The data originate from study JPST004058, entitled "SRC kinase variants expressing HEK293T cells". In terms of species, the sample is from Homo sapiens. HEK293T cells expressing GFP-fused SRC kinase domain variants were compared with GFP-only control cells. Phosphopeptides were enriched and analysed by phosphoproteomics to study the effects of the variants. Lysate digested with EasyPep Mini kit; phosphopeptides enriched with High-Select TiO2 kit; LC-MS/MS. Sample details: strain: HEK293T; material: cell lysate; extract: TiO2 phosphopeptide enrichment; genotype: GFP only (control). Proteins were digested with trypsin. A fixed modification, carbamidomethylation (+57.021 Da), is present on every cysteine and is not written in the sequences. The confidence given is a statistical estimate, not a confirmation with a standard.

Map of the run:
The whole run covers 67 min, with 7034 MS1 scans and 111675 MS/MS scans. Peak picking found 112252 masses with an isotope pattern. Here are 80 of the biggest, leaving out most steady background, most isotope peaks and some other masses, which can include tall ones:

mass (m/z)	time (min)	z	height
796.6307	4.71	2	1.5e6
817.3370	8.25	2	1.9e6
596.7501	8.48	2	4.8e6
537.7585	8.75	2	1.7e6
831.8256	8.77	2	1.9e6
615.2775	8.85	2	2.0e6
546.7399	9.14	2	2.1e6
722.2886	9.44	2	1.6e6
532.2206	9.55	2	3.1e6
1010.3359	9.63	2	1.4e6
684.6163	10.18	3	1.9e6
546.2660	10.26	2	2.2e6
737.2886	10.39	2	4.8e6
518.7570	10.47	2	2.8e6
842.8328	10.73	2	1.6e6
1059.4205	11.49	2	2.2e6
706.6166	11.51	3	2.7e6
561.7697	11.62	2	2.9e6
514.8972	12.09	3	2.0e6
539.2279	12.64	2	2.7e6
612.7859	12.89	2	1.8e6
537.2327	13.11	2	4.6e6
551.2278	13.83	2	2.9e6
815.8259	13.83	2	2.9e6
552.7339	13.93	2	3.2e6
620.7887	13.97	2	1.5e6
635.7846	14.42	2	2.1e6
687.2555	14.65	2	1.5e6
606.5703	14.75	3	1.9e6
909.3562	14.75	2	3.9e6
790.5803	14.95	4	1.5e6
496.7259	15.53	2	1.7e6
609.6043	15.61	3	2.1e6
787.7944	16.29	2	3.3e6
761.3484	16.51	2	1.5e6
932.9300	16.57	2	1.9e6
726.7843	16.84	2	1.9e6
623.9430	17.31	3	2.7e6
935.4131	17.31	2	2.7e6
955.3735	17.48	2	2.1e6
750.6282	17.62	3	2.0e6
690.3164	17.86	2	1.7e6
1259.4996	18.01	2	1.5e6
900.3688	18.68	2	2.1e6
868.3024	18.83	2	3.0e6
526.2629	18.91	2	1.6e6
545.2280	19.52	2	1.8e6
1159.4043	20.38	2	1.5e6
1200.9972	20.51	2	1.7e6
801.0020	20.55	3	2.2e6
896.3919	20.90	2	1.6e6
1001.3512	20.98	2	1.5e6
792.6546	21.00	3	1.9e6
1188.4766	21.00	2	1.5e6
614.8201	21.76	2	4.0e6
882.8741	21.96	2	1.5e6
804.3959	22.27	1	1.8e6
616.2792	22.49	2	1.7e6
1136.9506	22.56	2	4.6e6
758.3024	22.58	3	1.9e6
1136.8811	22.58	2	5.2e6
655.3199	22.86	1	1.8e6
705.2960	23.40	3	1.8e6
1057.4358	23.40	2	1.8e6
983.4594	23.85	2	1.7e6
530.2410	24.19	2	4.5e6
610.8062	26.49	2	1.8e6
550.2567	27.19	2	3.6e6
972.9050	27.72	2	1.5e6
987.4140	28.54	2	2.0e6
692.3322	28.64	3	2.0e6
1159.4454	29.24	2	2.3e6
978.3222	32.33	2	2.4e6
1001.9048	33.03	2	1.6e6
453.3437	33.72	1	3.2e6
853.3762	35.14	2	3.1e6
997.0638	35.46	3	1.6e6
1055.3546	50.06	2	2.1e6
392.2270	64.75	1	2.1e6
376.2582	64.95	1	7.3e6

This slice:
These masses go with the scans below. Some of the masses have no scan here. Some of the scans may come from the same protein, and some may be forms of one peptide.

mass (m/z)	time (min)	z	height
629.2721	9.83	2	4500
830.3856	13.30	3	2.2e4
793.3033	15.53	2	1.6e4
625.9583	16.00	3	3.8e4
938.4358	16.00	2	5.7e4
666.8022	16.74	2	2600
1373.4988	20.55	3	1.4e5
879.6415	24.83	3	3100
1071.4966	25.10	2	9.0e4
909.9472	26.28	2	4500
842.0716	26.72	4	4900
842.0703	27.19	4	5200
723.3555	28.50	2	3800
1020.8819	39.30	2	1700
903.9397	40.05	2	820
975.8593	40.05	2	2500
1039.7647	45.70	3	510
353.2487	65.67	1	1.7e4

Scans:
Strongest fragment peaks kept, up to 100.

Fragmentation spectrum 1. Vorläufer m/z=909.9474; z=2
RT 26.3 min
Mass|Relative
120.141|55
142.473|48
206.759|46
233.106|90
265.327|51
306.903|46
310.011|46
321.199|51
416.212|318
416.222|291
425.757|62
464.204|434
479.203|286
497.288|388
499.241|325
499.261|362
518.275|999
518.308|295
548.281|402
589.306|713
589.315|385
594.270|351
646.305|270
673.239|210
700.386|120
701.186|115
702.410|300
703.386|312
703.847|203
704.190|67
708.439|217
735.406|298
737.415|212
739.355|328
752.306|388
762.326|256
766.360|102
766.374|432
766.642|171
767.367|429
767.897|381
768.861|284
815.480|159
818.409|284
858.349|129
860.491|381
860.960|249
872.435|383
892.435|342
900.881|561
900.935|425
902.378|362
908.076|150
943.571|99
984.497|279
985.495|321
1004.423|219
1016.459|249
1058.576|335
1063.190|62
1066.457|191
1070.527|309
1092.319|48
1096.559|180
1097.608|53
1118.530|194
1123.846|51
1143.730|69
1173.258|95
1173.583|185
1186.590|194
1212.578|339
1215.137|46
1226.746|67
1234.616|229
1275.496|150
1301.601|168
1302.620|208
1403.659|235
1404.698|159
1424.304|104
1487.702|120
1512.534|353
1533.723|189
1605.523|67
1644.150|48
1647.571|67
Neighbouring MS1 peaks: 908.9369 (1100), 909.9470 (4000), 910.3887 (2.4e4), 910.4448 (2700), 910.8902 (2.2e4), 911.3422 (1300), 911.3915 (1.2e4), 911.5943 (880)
Ranking:
1. TSVQTEDDQLIAGQSAR	very high, 99%
Fragment assignments: y5 (518.275); y6 (589.306); y14++ (766.374); precursor-H2O++ (900.935); b5-H2O (499.261); b11-H2O (1212.578); y10 (1058.576); b4 (416.212); b6 (646.305); y13 (1403.659); b9 (1004.423); y12 (1302.620); y11 (1173.583); b12 (1301.601); y8 (815.480); b8-H2O (858.349)

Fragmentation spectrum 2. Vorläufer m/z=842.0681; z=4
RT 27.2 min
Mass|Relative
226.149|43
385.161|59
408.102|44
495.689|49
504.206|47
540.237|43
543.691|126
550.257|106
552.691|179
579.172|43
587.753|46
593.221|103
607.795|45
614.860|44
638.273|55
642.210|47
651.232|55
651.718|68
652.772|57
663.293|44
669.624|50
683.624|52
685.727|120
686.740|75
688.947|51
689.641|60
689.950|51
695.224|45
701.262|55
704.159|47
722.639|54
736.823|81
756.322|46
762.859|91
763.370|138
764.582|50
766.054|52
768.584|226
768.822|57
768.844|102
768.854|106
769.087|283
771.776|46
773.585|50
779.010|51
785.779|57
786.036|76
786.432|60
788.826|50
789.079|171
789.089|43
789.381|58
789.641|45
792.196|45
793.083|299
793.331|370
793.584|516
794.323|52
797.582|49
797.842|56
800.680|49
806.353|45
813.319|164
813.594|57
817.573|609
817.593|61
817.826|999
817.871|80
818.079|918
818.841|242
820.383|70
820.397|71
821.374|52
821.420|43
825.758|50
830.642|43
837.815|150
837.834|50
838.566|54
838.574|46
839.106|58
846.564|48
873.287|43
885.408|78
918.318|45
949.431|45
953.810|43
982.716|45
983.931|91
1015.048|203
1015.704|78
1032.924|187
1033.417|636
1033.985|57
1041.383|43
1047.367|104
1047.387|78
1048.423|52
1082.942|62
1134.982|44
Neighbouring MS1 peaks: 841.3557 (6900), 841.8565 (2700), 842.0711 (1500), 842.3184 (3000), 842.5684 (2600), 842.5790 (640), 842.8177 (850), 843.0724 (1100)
Ranking:
1. KPHDCES(ph)S(ph)TVS(ph)EEDYFSSHRDELQSR	low, 45%
2. KPHDCES(ph)ST(ph)VS(ph)EEDYFSSHRDELQSR	very low, 15%
3. KPHDCESS(ph)T(ph)VS(ph)EEDYFSSHRDELQSR	very low, 15%
Fragment assignments, assuming the first: precursor-H3PO4++++ 13C (817.826); precursor-H3PO4++++ 13C2 (818.079); precursor-H3PO4++++ (817.573); y16++ (1032.924); b9-H3PO4++ (552.691); precursor-NH3++++ (837.815); b11-H3PO4++ (685.727); y24+++ (1047.367); y12++ (762.859); y16-H3PO4++ (983.931); y24++++ 13C (786.036); y13++ (820.383); y24++++ (785.779); b5 (638.273); y16+++ (688.947); b10-H2O++ (642.210); y15++ (949.431); y10++ (607.795); b15-H3PO4++ (953.810)

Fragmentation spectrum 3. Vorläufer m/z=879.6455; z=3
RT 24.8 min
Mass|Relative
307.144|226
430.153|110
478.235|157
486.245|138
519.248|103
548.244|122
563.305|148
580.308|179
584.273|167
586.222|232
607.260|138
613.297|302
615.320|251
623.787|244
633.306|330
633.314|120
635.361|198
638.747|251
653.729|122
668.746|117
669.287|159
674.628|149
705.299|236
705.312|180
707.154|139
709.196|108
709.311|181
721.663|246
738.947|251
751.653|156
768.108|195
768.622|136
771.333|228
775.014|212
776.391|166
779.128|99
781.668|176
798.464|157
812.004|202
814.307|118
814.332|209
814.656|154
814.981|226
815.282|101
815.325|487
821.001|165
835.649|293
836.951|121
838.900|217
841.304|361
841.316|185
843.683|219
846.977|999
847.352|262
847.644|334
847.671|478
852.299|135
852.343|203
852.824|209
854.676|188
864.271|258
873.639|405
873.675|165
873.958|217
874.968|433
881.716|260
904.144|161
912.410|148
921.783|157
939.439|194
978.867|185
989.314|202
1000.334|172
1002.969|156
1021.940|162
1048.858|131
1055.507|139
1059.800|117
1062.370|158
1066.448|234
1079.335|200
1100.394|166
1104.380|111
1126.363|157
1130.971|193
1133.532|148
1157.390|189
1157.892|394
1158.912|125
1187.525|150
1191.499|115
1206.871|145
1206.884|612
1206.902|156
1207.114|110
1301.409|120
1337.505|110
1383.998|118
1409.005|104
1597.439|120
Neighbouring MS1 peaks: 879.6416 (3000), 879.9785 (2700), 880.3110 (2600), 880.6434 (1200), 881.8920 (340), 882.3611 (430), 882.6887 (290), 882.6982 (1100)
Ranking:
1. KPHDCES(ph)S(ph)TVS(ph)EEDYFSSHR	very low, 35%
2. KPHDCES(ph)ST(ph)VS(ph)EEDYFSSHR	very low, 15%
Fragment assignments, assuming the first: precursor-H3PO4+++ (846.977); precursor-H2O+++ (873.639); y18-H3PO4++ 13C (1157.892); precursor-NH3+++ (873.958); y18-H3PO4++ (1157.390); y15++ (1000.334); y11-H3PO4++ (669.287); b4 (478.235); y4 (486.245); y13++ (852.299); y5 (633.314); b10 (1301.409); b12 (1597.439); y10++ (668.746); b9-H3PO4 (1104.380)

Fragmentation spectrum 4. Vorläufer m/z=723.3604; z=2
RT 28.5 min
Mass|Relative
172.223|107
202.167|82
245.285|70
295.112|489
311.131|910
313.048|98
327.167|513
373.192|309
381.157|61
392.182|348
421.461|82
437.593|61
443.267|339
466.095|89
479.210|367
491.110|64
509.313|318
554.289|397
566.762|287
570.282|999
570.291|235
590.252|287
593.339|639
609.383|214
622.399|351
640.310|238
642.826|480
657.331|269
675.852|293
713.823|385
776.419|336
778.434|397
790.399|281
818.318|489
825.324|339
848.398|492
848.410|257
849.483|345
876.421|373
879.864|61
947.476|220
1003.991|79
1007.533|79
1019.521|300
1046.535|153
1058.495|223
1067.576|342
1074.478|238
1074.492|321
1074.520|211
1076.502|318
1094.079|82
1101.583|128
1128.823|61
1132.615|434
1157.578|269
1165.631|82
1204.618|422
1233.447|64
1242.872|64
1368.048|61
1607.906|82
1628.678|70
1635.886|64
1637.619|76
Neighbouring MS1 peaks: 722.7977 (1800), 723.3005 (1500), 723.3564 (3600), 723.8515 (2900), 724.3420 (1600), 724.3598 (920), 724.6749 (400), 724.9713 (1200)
Ranking:
1. GSPSVAASS(ph)PPAIPK	high, 85%
Fragment assignments: y13-NH3++ (642.826); y12 (1204.618); y8 (876.421); y6 (622.399); y9-H3PO4 (849.483); b8 (657.331); b7 (570.291); y9 (947.476)

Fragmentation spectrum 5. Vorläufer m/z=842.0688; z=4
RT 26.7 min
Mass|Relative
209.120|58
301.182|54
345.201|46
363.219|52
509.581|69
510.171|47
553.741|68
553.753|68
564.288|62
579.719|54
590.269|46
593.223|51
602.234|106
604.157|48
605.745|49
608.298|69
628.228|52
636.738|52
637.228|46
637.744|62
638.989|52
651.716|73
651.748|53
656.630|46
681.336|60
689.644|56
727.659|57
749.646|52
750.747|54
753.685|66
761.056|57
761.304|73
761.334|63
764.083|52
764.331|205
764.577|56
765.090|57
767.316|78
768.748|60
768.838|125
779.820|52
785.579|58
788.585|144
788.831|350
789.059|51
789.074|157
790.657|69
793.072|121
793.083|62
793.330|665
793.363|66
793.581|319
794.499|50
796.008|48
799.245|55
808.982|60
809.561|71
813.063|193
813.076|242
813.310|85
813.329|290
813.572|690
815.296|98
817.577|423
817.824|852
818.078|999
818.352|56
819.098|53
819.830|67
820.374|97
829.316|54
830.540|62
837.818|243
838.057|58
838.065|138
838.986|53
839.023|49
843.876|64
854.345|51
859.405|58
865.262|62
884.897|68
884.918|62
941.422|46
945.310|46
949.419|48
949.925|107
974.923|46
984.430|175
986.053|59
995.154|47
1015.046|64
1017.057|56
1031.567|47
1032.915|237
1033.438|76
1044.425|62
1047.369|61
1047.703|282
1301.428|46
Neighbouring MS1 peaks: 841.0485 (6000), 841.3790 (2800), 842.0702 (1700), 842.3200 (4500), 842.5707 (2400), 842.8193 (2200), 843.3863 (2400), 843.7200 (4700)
Ranking:
1. KPHDCESS(ph)T(ph)VS(ph)EEDYFSSHRDELQSR	low, 45%
2. KPHDCES(ph)S(ph)TVS(ph)EEDYFSSHRDELQSR	very low, 25%
3. KPHDCES(ph)ST(ph)VS(ph)EEDYFSSHRDELQSR	very low, 10%
Fragment assignments, assuming the first: precursor-H3PO4++++ 13C2 (818.078); precursor-H3PO4++++ 13C (817.824); precursor-H3PO4++++ (817.577); precursor-NH3++++ (837.818); y16++ (1032.915); precursor-NH3++++ 13C (838.065); y15++ 13C (949.925); b10-H3PO4++ (602.234); y13++ (820.374); b6 (767.316); y14++ (884.897); y9++ (564.288); y24+++ (1047.369); y11++ (681.336); b12++ (799.245); b3 (363.219); b7 (854.345); y15++ (949.419); y14+++ (590.269); b10 (1301.428); b3-H2O (345.201)

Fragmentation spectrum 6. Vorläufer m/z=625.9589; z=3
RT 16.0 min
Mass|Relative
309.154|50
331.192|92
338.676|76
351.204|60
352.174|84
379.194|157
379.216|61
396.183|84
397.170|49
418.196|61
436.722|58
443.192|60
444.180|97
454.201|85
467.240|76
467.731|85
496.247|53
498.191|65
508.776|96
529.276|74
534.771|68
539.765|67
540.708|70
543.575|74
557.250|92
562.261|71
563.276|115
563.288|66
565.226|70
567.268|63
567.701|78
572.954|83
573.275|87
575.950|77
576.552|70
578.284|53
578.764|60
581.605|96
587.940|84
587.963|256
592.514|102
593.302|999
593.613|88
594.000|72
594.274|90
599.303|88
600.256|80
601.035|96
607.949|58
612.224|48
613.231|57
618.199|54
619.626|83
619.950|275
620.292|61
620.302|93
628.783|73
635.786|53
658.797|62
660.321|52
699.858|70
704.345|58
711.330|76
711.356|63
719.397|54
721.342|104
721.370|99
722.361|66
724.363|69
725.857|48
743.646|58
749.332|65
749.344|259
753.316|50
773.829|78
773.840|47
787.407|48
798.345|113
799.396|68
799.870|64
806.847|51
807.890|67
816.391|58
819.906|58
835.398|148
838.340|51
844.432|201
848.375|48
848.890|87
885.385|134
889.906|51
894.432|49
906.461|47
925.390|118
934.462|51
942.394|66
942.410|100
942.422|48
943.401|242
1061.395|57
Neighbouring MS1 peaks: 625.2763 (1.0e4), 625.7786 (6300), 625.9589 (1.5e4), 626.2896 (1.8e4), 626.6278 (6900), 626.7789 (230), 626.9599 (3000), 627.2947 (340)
Ranking:
1. PDGPGMTAASGKLY(ph)QFR	high, 90%
Fragment assignments: precursor-H3PO4+++ (593.302); precursor-H2O+++ (619.950); b10 (885.385); b9 (798.345); y6++ (467.731); y8++ (539.765); b11 (942.394); precursor-NH3+++ (620.292); y7++ (496.247); y16++ (889.906); y6 (934.462)

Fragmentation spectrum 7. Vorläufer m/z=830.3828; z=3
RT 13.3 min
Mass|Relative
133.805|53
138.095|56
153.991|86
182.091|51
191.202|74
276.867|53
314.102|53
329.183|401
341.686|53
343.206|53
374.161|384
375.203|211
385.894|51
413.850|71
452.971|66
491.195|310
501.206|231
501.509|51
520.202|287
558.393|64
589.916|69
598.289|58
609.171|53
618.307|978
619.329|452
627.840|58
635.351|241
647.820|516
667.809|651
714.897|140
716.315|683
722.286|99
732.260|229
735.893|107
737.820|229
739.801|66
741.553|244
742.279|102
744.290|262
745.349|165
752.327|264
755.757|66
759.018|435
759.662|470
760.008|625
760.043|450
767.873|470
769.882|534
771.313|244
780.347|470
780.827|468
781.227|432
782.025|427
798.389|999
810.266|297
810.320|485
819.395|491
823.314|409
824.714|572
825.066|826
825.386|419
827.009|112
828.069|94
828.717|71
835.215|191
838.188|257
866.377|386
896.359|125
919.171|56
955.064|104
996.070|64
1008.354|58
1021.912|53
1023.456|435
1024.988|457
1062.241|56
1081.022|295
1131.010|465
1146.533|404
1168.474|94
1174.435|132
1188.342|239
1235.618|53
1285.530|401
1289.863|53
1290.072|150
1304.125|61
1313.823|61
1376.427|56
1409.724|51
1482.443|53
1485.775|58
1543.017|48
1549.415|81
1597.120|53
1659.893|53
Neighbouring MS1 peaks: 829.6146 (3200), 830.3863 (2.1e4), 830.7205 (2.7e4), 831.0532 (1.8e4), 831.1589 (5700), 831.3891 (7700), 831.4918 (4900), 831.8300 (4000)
Ranking: unknown

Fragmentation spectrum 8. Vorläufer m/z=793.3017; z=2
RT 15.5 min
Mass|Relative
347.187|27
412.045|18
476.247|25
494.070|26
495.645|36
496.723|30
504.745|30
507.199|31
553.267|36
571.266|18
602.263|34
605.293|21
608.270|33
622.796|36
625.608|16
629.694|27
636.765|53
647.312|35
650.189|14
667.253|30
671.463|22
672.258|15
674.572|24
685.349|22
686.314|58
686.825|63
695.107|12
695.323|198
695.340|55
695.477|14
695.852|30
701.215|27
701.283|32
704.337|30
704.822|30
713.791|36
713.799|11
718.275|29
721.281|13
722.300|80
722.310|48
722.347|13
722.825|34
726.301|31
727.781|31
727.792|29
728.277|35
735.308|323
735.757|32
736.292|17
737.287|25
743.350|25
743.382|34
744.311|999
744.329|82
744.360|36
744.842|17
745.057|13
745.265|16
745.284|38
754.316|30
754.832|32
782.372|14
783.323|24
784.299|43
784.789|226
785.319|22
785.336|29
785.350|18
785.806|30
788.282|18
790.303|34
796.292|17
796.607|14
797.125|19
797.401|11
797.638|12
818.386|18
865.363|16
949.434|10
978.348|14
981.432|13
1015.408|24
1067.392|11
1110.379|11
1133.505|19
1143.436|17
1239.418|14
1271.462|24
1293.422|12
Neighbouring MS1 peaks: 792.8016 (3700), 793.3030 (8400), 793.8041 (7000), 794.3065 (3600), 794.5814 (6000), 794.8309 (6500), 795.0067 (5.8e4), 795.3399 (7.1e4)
Ranking:
1. NTS(ph)RQES(ph)FEAEK	high, 90%
2. NT(ph)SRQES(ph)FEAEK	very low, 5%
Fragment assignments, assuming the first: precursor-H3PO4++ (744.311); precursor-NH3++ (784.789); y10-H3PO4++ (636.765); precursor-H2O++ (784.299); y9-H3PO4++ (553.267); y9++ (602.263); y6 (790.303); b5 (667.253); y3 (347.187); y5-H2O (605.293); y11++ (736.292); b6 (796.292); b9 (1239.418); b10-NH3 (1293.422); b8 (1110.379); y8-H3PO4 (949.434)

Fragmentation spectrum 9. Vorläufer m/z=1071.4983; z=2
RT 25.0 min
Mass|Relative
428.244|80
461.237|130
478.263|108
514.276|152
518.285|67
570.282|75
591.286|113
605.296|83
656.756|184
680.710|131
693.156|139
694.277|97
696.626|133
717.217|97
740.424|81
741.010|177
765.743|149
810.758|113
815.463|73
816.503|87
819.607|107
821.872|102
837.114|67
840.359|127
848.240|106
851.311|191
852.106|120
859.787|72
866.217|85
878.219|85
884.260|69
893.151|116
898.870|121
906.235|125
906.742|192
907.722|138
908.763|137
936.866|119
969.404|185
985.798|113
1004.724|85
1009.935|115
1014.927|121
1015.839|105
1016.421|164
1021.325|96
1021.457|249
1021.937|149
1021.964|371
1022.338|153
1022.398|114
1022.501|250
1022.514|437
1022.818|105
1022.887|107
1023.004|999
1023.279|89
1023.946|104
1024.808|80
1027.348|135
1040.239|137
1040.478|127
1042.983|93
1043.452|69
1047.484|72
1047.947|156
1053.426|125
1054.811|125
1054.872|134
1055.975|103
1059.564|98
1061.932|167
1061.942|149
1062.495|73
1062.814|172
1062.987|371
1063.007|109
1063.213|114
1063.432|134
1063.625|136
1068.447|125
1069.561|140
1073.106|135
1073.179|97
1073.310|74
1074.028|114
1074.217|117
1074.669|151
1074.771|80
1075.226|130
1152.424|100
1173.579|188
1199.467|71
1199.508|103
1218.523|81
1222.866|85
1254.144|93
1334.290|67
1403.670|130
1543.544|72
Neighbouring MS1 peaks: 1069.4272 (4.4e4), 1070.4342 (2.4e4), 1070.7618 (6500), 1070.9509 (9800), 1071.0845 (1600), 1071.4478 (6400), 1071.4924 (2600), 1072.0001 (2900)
Ranking:
1. S(ph)RTSVQTEDDQLIAGQSAR	low, 40%
2. SRTS(ph)VQTEDDQLIAGQSAR	very low, 30%
3. SRT(ph)SVQTEDDQLIAGQSAR	very low, 15%
Fragment assignments, assuming the first: precursor-NH3++ (1062.987); precursor-H3PO4++ (1022.501); y11 (1173.579); b8 (969.404); y13 (1403.670); b7 (840.359); y8 (815.463); precursor-H2O++ (1062.495); b10 (1199.467)

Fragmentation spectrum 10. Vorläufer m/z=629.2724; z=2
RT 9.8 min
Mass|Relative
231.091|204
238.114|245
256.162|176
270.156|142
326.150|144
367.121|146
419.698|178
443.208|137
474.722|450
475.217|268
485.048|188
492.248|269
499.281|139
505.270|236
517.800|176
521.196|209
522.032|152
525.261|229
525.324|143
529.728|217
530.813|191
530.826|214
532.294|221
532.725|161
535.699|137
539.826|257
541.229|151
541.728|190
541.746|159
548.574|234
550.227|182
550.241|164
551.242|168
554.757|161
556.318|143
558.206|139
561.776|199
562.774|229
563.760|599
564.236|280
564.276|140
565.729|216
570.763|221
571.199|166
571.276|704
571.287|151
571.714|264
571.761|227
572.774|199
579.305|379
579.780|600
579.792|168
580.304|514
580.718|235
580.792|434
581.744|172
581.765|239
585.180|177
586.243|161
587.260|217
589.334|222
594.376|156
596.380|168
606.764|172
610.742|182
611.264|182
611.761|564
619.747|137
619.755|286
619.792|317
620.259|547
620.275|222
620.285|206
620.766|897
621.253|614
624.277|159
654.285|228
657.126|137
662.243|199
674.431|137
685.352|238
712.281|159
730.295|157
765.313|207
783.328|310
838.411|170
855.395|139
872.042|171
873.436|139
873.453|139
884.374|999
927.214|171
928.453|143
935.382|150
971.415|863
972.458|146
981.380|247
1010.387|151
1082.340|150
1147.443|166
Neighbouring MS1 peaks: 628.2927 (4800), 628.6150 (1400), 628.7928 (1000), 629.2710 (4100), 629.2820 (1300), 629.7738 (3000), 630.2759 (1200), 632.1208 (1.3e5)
Ranking:
1. GTQSTEGS(ph)PVSK	moderate, 70%
2. GTQSTEGSPVS(ph)K	very low, 25%
Fragment assignments, assuming the first: y8 (884.374); precursor-NH3++ (620.766); y9 (971.415); precursor-H2O++ (620.259); y7 (783.328); b5 (475.217); y7-H3PO4 (685.352); y6 (654.285); y7-H2O (765.313); y10-NH3++ (541.728); y10++ (550.241); b6-H2O (586.243); b8-H3PO4 (730.295); y10-H2O++ (541.229); y6-H3PO4 (556.318); y5-H3PO4 (499.281); y9-H3PO4 (873.436)

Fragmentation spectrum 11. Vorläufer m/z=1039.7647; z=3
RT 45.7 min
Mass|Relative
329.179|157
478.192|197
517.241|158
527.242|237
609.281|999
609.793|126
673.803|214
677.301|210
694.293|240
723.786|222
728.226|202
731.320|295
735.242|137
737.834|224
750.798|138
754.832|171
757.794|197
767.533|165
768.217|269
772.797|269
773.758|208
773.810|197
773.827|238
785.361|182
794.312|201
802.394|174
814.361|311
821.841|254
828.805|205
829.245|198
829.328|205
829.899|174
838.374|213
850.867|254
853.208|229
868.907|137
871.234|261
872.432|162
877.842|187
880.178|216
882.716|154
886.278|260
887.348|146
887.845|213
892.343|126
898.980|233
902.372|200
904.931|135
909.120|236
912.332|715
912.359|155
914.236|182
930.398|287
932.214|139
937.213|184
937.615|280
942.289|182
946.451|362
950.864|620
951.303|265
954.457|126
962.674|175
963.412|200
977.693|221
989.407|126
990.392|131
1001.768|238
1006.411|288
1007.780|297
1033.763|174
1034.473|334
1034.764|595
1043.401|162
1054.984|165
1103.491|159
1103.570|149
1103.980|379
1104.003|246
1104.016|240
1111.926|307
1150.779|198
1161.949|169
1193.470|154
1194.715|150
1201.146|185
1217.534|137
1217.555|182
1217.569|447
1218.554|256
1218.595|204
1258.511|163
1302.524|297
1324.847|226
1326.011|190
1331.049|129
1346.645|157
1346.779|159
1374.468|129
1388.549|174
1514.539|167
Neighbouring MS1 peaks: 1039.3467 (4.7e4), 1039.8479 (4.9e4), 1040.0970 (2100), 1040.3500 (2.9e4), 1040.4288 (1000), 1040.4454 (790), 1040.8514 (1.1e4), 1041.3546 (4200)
Ranking:
1. AIGSGESET(ph)PPST(ph)PTAQEPSSSGGFEFFR	very low, 25%
2. AIGSGES(ph)ETPPST(ph)PTAQEPSSSGGFEFFR	very low, 15%
3. AIGSGESET(ph)PPSTPT(ph)AQEPSSSGGFEFFR	very low, 10%
4. AIGSGESET(ph)PPS(ph)TPTAQEPSSSGGFEFFR	very low, 10%
Fragment assignments, assuming the first: y11++ (609.281); b9 (912.332); y8 (946.451); b9-H3PO4 (814.361); b8 (731.320); y18++ (1006.411); y11 13C (1218.554); int PTAQE (527.242); y13++ (737.834); y12++ (673.803); y6-NH3 (785.361); y11 (1217.555); y6 (802.394); precursor-H2O+++ (1033.763); y22++ (1258.511); y9++ (517.241); b4 (329.179); b12 (1193.470); b13 (1374.468)

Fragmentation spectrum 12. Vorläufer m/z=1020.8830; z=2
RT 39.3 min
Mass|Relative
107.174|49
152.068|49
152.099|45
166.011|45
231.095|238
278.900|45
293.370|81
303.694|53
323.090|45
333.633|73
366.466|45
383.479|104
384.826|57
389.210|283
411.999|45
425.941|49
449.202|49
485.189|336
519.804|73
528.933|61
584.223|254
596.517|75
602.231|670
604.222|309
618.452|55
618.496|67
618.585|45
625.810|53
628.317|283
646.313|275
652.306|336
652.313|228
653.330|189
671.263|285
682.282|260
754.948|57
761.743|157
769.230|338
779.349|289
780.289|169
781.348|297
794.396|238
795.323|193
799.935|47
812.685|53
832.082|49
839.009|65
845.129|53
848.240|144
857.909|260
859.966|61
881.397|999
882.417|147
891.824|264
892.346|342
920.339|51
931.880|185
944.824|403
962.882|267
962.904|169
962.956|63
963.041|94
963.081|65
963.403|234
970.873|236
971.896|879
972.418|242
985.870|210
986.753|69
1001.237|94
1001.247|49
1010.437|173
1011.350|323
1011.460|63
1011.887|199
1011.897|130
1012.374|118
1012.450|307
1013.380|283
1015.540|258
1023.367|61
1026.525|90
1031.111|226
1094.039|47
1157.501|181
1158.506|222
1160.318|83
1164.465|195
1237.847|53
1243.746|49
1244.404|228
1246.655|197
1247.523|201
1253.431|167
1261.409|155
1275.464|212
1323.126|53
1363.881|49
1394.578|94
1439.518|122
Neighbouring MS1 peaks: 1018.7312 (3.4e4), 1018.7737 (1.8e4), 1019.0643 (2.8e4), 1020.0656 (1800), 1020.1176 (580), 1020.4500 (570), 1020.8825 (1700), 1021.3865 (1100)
Ranking:
1. EELDDS(ph)DFETEDFDVR	very high, 98%
Fragment assignments: y7 (881.397); precursor-H3PO4++ (971.896); b5 (602.231); b6 (769.230); b6-H3PO4 (671.263); y3 (389.210); y14++ (891.824); b5-H2O (584.223); a2 (231.095); y9 13C (1158.506); precursor-H2O++ (1011.887); y9 (1157.501); y8 (1010.437); b10 (1261.409); y11 (1439.518); precursor-NH3++ (1012.374)

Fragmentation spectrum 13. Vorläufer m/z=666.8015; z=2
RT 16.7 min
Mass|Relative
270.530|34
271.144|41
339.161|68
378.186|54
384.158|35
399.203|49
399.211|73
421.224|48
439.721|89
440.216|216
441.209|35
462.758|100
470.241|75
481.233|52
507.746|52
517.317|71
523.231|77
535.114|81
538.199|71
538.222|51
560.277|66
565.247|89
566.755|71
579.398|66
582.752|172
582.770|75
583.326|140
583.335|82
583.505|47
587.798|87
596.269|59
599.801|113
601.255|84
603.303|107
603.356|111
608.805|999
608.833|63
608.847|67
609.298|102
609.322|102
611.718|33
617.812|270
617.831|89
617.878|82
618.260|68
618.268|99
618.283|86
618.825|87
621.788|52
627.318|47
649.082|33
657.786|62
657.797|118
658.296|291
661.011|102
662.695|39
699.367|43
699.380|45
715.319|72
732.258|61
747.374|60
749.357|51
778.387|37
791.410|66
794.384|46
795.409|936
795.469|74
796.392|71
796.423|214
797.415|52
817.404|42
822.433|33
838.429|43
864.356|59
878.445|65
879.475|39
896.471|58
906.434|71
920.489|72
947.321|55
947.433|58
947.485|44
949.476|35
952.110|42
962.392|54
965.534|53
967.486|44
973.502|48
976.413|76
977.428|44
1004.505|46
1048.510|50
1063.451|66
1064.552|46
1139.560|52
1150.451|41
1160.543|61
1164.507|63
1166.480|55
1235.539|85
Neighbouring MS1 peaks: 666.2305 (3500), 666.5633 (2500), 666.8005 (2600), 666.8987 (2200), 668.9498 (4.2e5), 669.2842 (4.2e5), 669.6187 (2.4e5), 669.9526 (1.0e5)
Ranking:
1. PATST(ph)PDLASHR	high, 90%
2. PATS(ph)TPDLASHR	very low, 5%
Fragment assignments, assuming the first: y7 (795.409); precursor-NH3++ (658.296); precursor-H3PO4++ (617.812); b5-H3PO4 (440.216); y10++ (582.752); precursor-H2O++ (657.797); y11++ (618.268); y8-H3PO4++ (439.721); y11 (1235.539); y5 (583.335); y9-H2O++ (523.231); y8 (976.413); y4 (470.241); y3 (399.211); b5 (538.199); b4-H2O (339.161); y9 (1063.451); y8-H3PO4 (878.445); y10 (1164.507); b7-H2O (732.258); y7-NH3 (778.387)

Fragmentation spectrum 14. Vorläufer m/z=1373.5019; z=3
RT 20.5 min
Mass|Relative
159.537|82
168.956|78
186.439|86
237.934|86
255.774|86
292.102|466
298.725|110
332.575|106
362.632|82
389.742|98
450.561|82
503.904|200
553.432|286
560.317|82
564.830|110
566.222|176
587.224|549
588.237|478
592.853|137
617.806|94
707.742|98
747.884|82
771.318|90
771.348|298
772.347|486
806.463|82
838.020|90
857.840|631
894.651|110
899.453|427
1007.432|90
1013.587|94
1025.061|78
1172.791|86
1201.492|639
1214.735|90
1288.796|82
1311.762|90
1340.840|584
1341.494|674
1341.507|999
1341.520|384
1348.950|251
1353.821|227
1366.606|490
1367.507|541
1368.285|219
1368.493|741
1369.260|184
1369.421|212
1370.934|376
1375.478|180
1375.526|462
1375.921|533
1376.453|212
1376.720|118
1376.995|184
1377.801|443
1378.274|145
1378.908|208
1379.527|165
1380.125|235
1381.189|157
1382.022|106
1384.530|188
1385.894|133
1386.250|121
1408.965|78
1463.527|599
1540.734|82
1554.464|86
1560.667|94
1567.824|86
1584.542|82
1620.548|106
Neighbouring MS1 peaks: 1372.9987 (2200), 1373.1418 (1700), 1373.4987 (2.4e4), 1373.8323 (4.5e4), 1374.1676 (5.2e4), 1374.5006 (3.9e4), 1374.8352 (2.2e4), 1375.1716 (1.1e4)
Ranking:
1. LGGDEDGYEEEEDENS(ph)RQS(ph)EDDDSETEKPEADDPK	very low, 10%
2. LGGDEDGYEEEEDENSRQS(ph)EDDDS(ph)ETEKPEADDPK	very low, 10%
3. LGGDEDGYEEEEDENS(ph)RQSEDDDS(ph)ETEKPEADDPK	very low, 5%
4. LAADEDDDDDDEEDDDEDDDDDDFDDEEAEEKAPVK	very low, 5%
Fragment assignments, assuming the first: precursor-H3PO4+++ (1340.840); b6 (587.224); precursor-H2O+++ (1367.507); y8 (899.453); y7 (771.348); b23-NH3++ (1378.908)

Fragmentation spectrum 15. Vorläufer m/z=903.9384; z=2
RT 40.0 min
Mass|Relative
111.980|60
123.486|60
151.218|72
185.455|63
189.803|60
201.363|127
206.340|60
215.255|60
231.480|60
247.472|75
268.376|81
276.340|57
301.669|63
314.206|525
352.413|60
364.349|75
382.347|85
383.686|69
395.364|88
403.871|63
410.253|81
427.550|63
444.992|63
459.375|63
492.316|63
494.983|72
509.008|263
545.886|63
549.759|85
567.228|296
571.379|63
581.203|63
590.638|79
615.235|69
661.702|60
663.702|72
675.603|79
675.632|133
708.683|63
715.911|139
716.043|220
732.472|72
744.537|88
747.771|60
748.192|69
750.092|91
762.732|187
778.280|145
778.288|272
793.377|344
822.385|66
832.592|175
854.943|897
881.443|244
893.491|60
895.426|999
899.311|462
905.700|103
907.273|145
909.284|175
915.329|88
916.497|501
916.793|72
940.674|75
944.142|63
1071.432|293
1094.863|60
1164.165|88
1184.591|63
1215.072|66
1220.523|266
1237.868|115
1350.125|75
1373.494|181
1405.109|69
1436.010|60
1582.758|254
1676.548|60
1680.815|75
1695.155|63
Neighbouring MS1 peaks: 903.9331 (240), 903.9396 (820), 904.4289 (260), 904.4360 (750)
Ranking:
1. HS(ph)STGDLLSLELQQAK	very low, 35%
2. HSS(ph)TGDLLSLELQQAK	very low, 15%
3. HSST(ph)GDLLSLELQQAK	very low, 10%
Fragment assignments, assuming the first: precursor-NH3++ (895.426); precursor-H3PO4++ (854.943); int LLS (314.206); y8 (916.497); b8-H3PO4 (793.377); b11 (1220.523); b7 (778.280); b15-NH3++ (822.385)

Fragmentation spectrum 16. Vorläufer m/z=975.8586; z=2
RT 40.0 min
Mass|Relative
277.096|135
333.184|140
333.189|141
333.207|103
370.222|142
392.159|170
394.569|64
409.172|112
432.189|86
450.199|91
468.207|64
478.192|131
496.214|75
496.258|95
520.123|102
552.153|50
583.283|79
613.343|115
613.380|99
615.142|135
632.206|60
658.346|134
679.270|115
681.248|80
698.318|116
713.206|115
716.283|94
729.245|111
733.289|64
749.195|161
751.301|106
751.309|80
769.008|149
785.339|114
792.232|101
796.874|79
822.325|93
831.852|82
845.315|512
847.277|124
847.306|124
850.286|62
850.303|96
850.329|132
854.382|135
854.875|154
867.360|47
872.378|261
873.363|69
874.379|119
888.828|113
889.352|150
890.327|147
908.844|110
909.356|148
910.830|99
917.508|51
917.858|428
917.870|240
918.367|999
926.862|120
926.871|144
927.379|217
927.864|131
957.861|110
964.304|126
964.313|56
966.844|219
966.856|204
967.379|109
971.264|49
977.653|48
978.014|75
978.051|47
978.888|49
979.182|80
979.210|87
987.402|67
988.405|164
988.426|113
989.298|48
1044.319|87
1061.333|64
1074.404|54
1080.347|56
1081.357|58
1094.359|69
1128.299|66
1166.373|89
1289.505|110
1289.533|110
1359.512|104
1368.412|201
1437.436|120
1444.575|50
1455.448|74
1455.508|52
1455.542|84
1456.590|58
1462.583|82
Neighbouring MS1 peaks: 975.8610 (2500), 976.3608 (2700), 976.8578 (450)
Ranking:
1. SSSFSS(ph)WDDSSDSYWK	high, 90%
2. SSSFS(ph)SWDDSSDSYWK	very low, 5%
Fragment assignments, assuming the first: y13++ (845.315); y7 (872.378); precursor-H3PO4++ 13C (927.379); precursor-H2O++ (966.856); b12 (1368.412); precursor-H3PO4++ (926.871); y2 (333.189); y7-H2O (854.382); b5-H2O (478.192); b8 (964.304); b13-H2O (1437.436); y5 (698.318); y11-H3PO4++ (679.270); y6 (785.339); y14++ (888.828); b4 (409.172); b7-H3PO4 (751.301); y3 (496.258); b10 (1166.373); y4 (583.283); b13 (1455.448); y8 (987.402); b9-H2O (1061.333); y11 (1455.508); y12-H3PO4 (1444.575)

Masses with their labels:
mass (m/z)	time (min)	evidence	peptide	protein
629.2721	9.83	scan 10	GTQSTEGS(ph)PVSK (site uncertain)	FAM83D
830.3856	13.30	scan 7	unknown	-
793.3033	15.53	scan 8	NTS(ph)RQES(ph)FEAEK (site uncertain)	ZNF592
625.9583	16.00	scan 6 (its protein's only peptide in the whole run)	PDGPGMTAASGKLY(ph)QFR	RIPPLY2 (rests on one peptide)
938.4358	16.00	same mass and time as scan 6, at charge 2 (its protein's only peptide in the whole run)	PDGPGMTAASGKLY(ph)QFR	RIPPLY2 (rests on one peptide)
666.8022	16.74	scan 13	PATST(ph)PDLASHR (site uncertain)	PTPN14
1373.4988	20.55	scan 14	LGGDEDGYEEEEDENS(ph)RQS(ph)EDDDSETEKPEADDPK (only a guess)	SAP30BP, if the peptide is right
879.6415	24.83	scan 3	KPHDCES(ph)S(ph)TVS(ph)EEDYFSSHR (only a guess)	FAM83D, if the peptide is right
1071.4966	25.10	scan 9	S(ph)RTSVQTEDDQLIAGQSAR (site uncertain)	CTNNA1 (or a close relative)
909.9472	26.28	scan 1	TSVQTEDDQLIAGQSAR	CTNNA1 (or a close relative)
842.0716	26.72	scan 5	KPHDCESS(ph)T(ph)VS(ph)EEDYFSSHRDELQSR (site uncertain)	FAM83D
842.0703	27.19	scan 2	KPHDCES(ph)S(ph)TVS(ph)EEDYFSSHRDELQSR (only a guess)	FAM83D, if the peptide is right
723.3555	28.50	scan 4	GSPSVAASS(ph)PPAIPK	ZNF592
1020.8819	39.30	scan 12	EELDDS(ph)DFETEDFDVR	CTNNA1
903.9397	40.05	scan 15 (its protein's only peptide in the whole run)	HS(ph)STGDLLSLELQQAK (only a guess)	RC3H2, if the peptide is right (rests on one peptide)
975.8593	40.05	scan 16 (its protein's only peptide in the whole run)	SSSFSS(ph)WDDSSDSYWK (site uncertain)	ARFGAP3 (rests on one peptide)
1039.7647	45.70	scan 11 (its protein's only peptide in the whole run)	AIGSGESET(ph)PPST(ph)PTAQEPSSSGGFEFFR (only a guess)	RIC1, if the peptide is right (rests on one peptide)
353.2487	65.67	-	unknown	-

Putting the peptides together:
- Scans 1, 9 and 12: 3 peptides of Catenin alpha-1 (CTNNA1, P35221). These scans cover residues 636-670 of its 906 residues. 2 of the peptides could also come from a close relative.
- Scans 4 and 8: 2 peptides of Zinc finger protein 592 (ZNF592, Q92610). These scans cover residues 72-83 and 360-374 of its 1267 residues.
- Scans 5 and 10: 2 peptides of Protein FAM83D (FAM83D, Q9H4H8). These scans cover residues 359-384 and 455-466 of its 585 residues. Scans 2 and 3 may belong here too.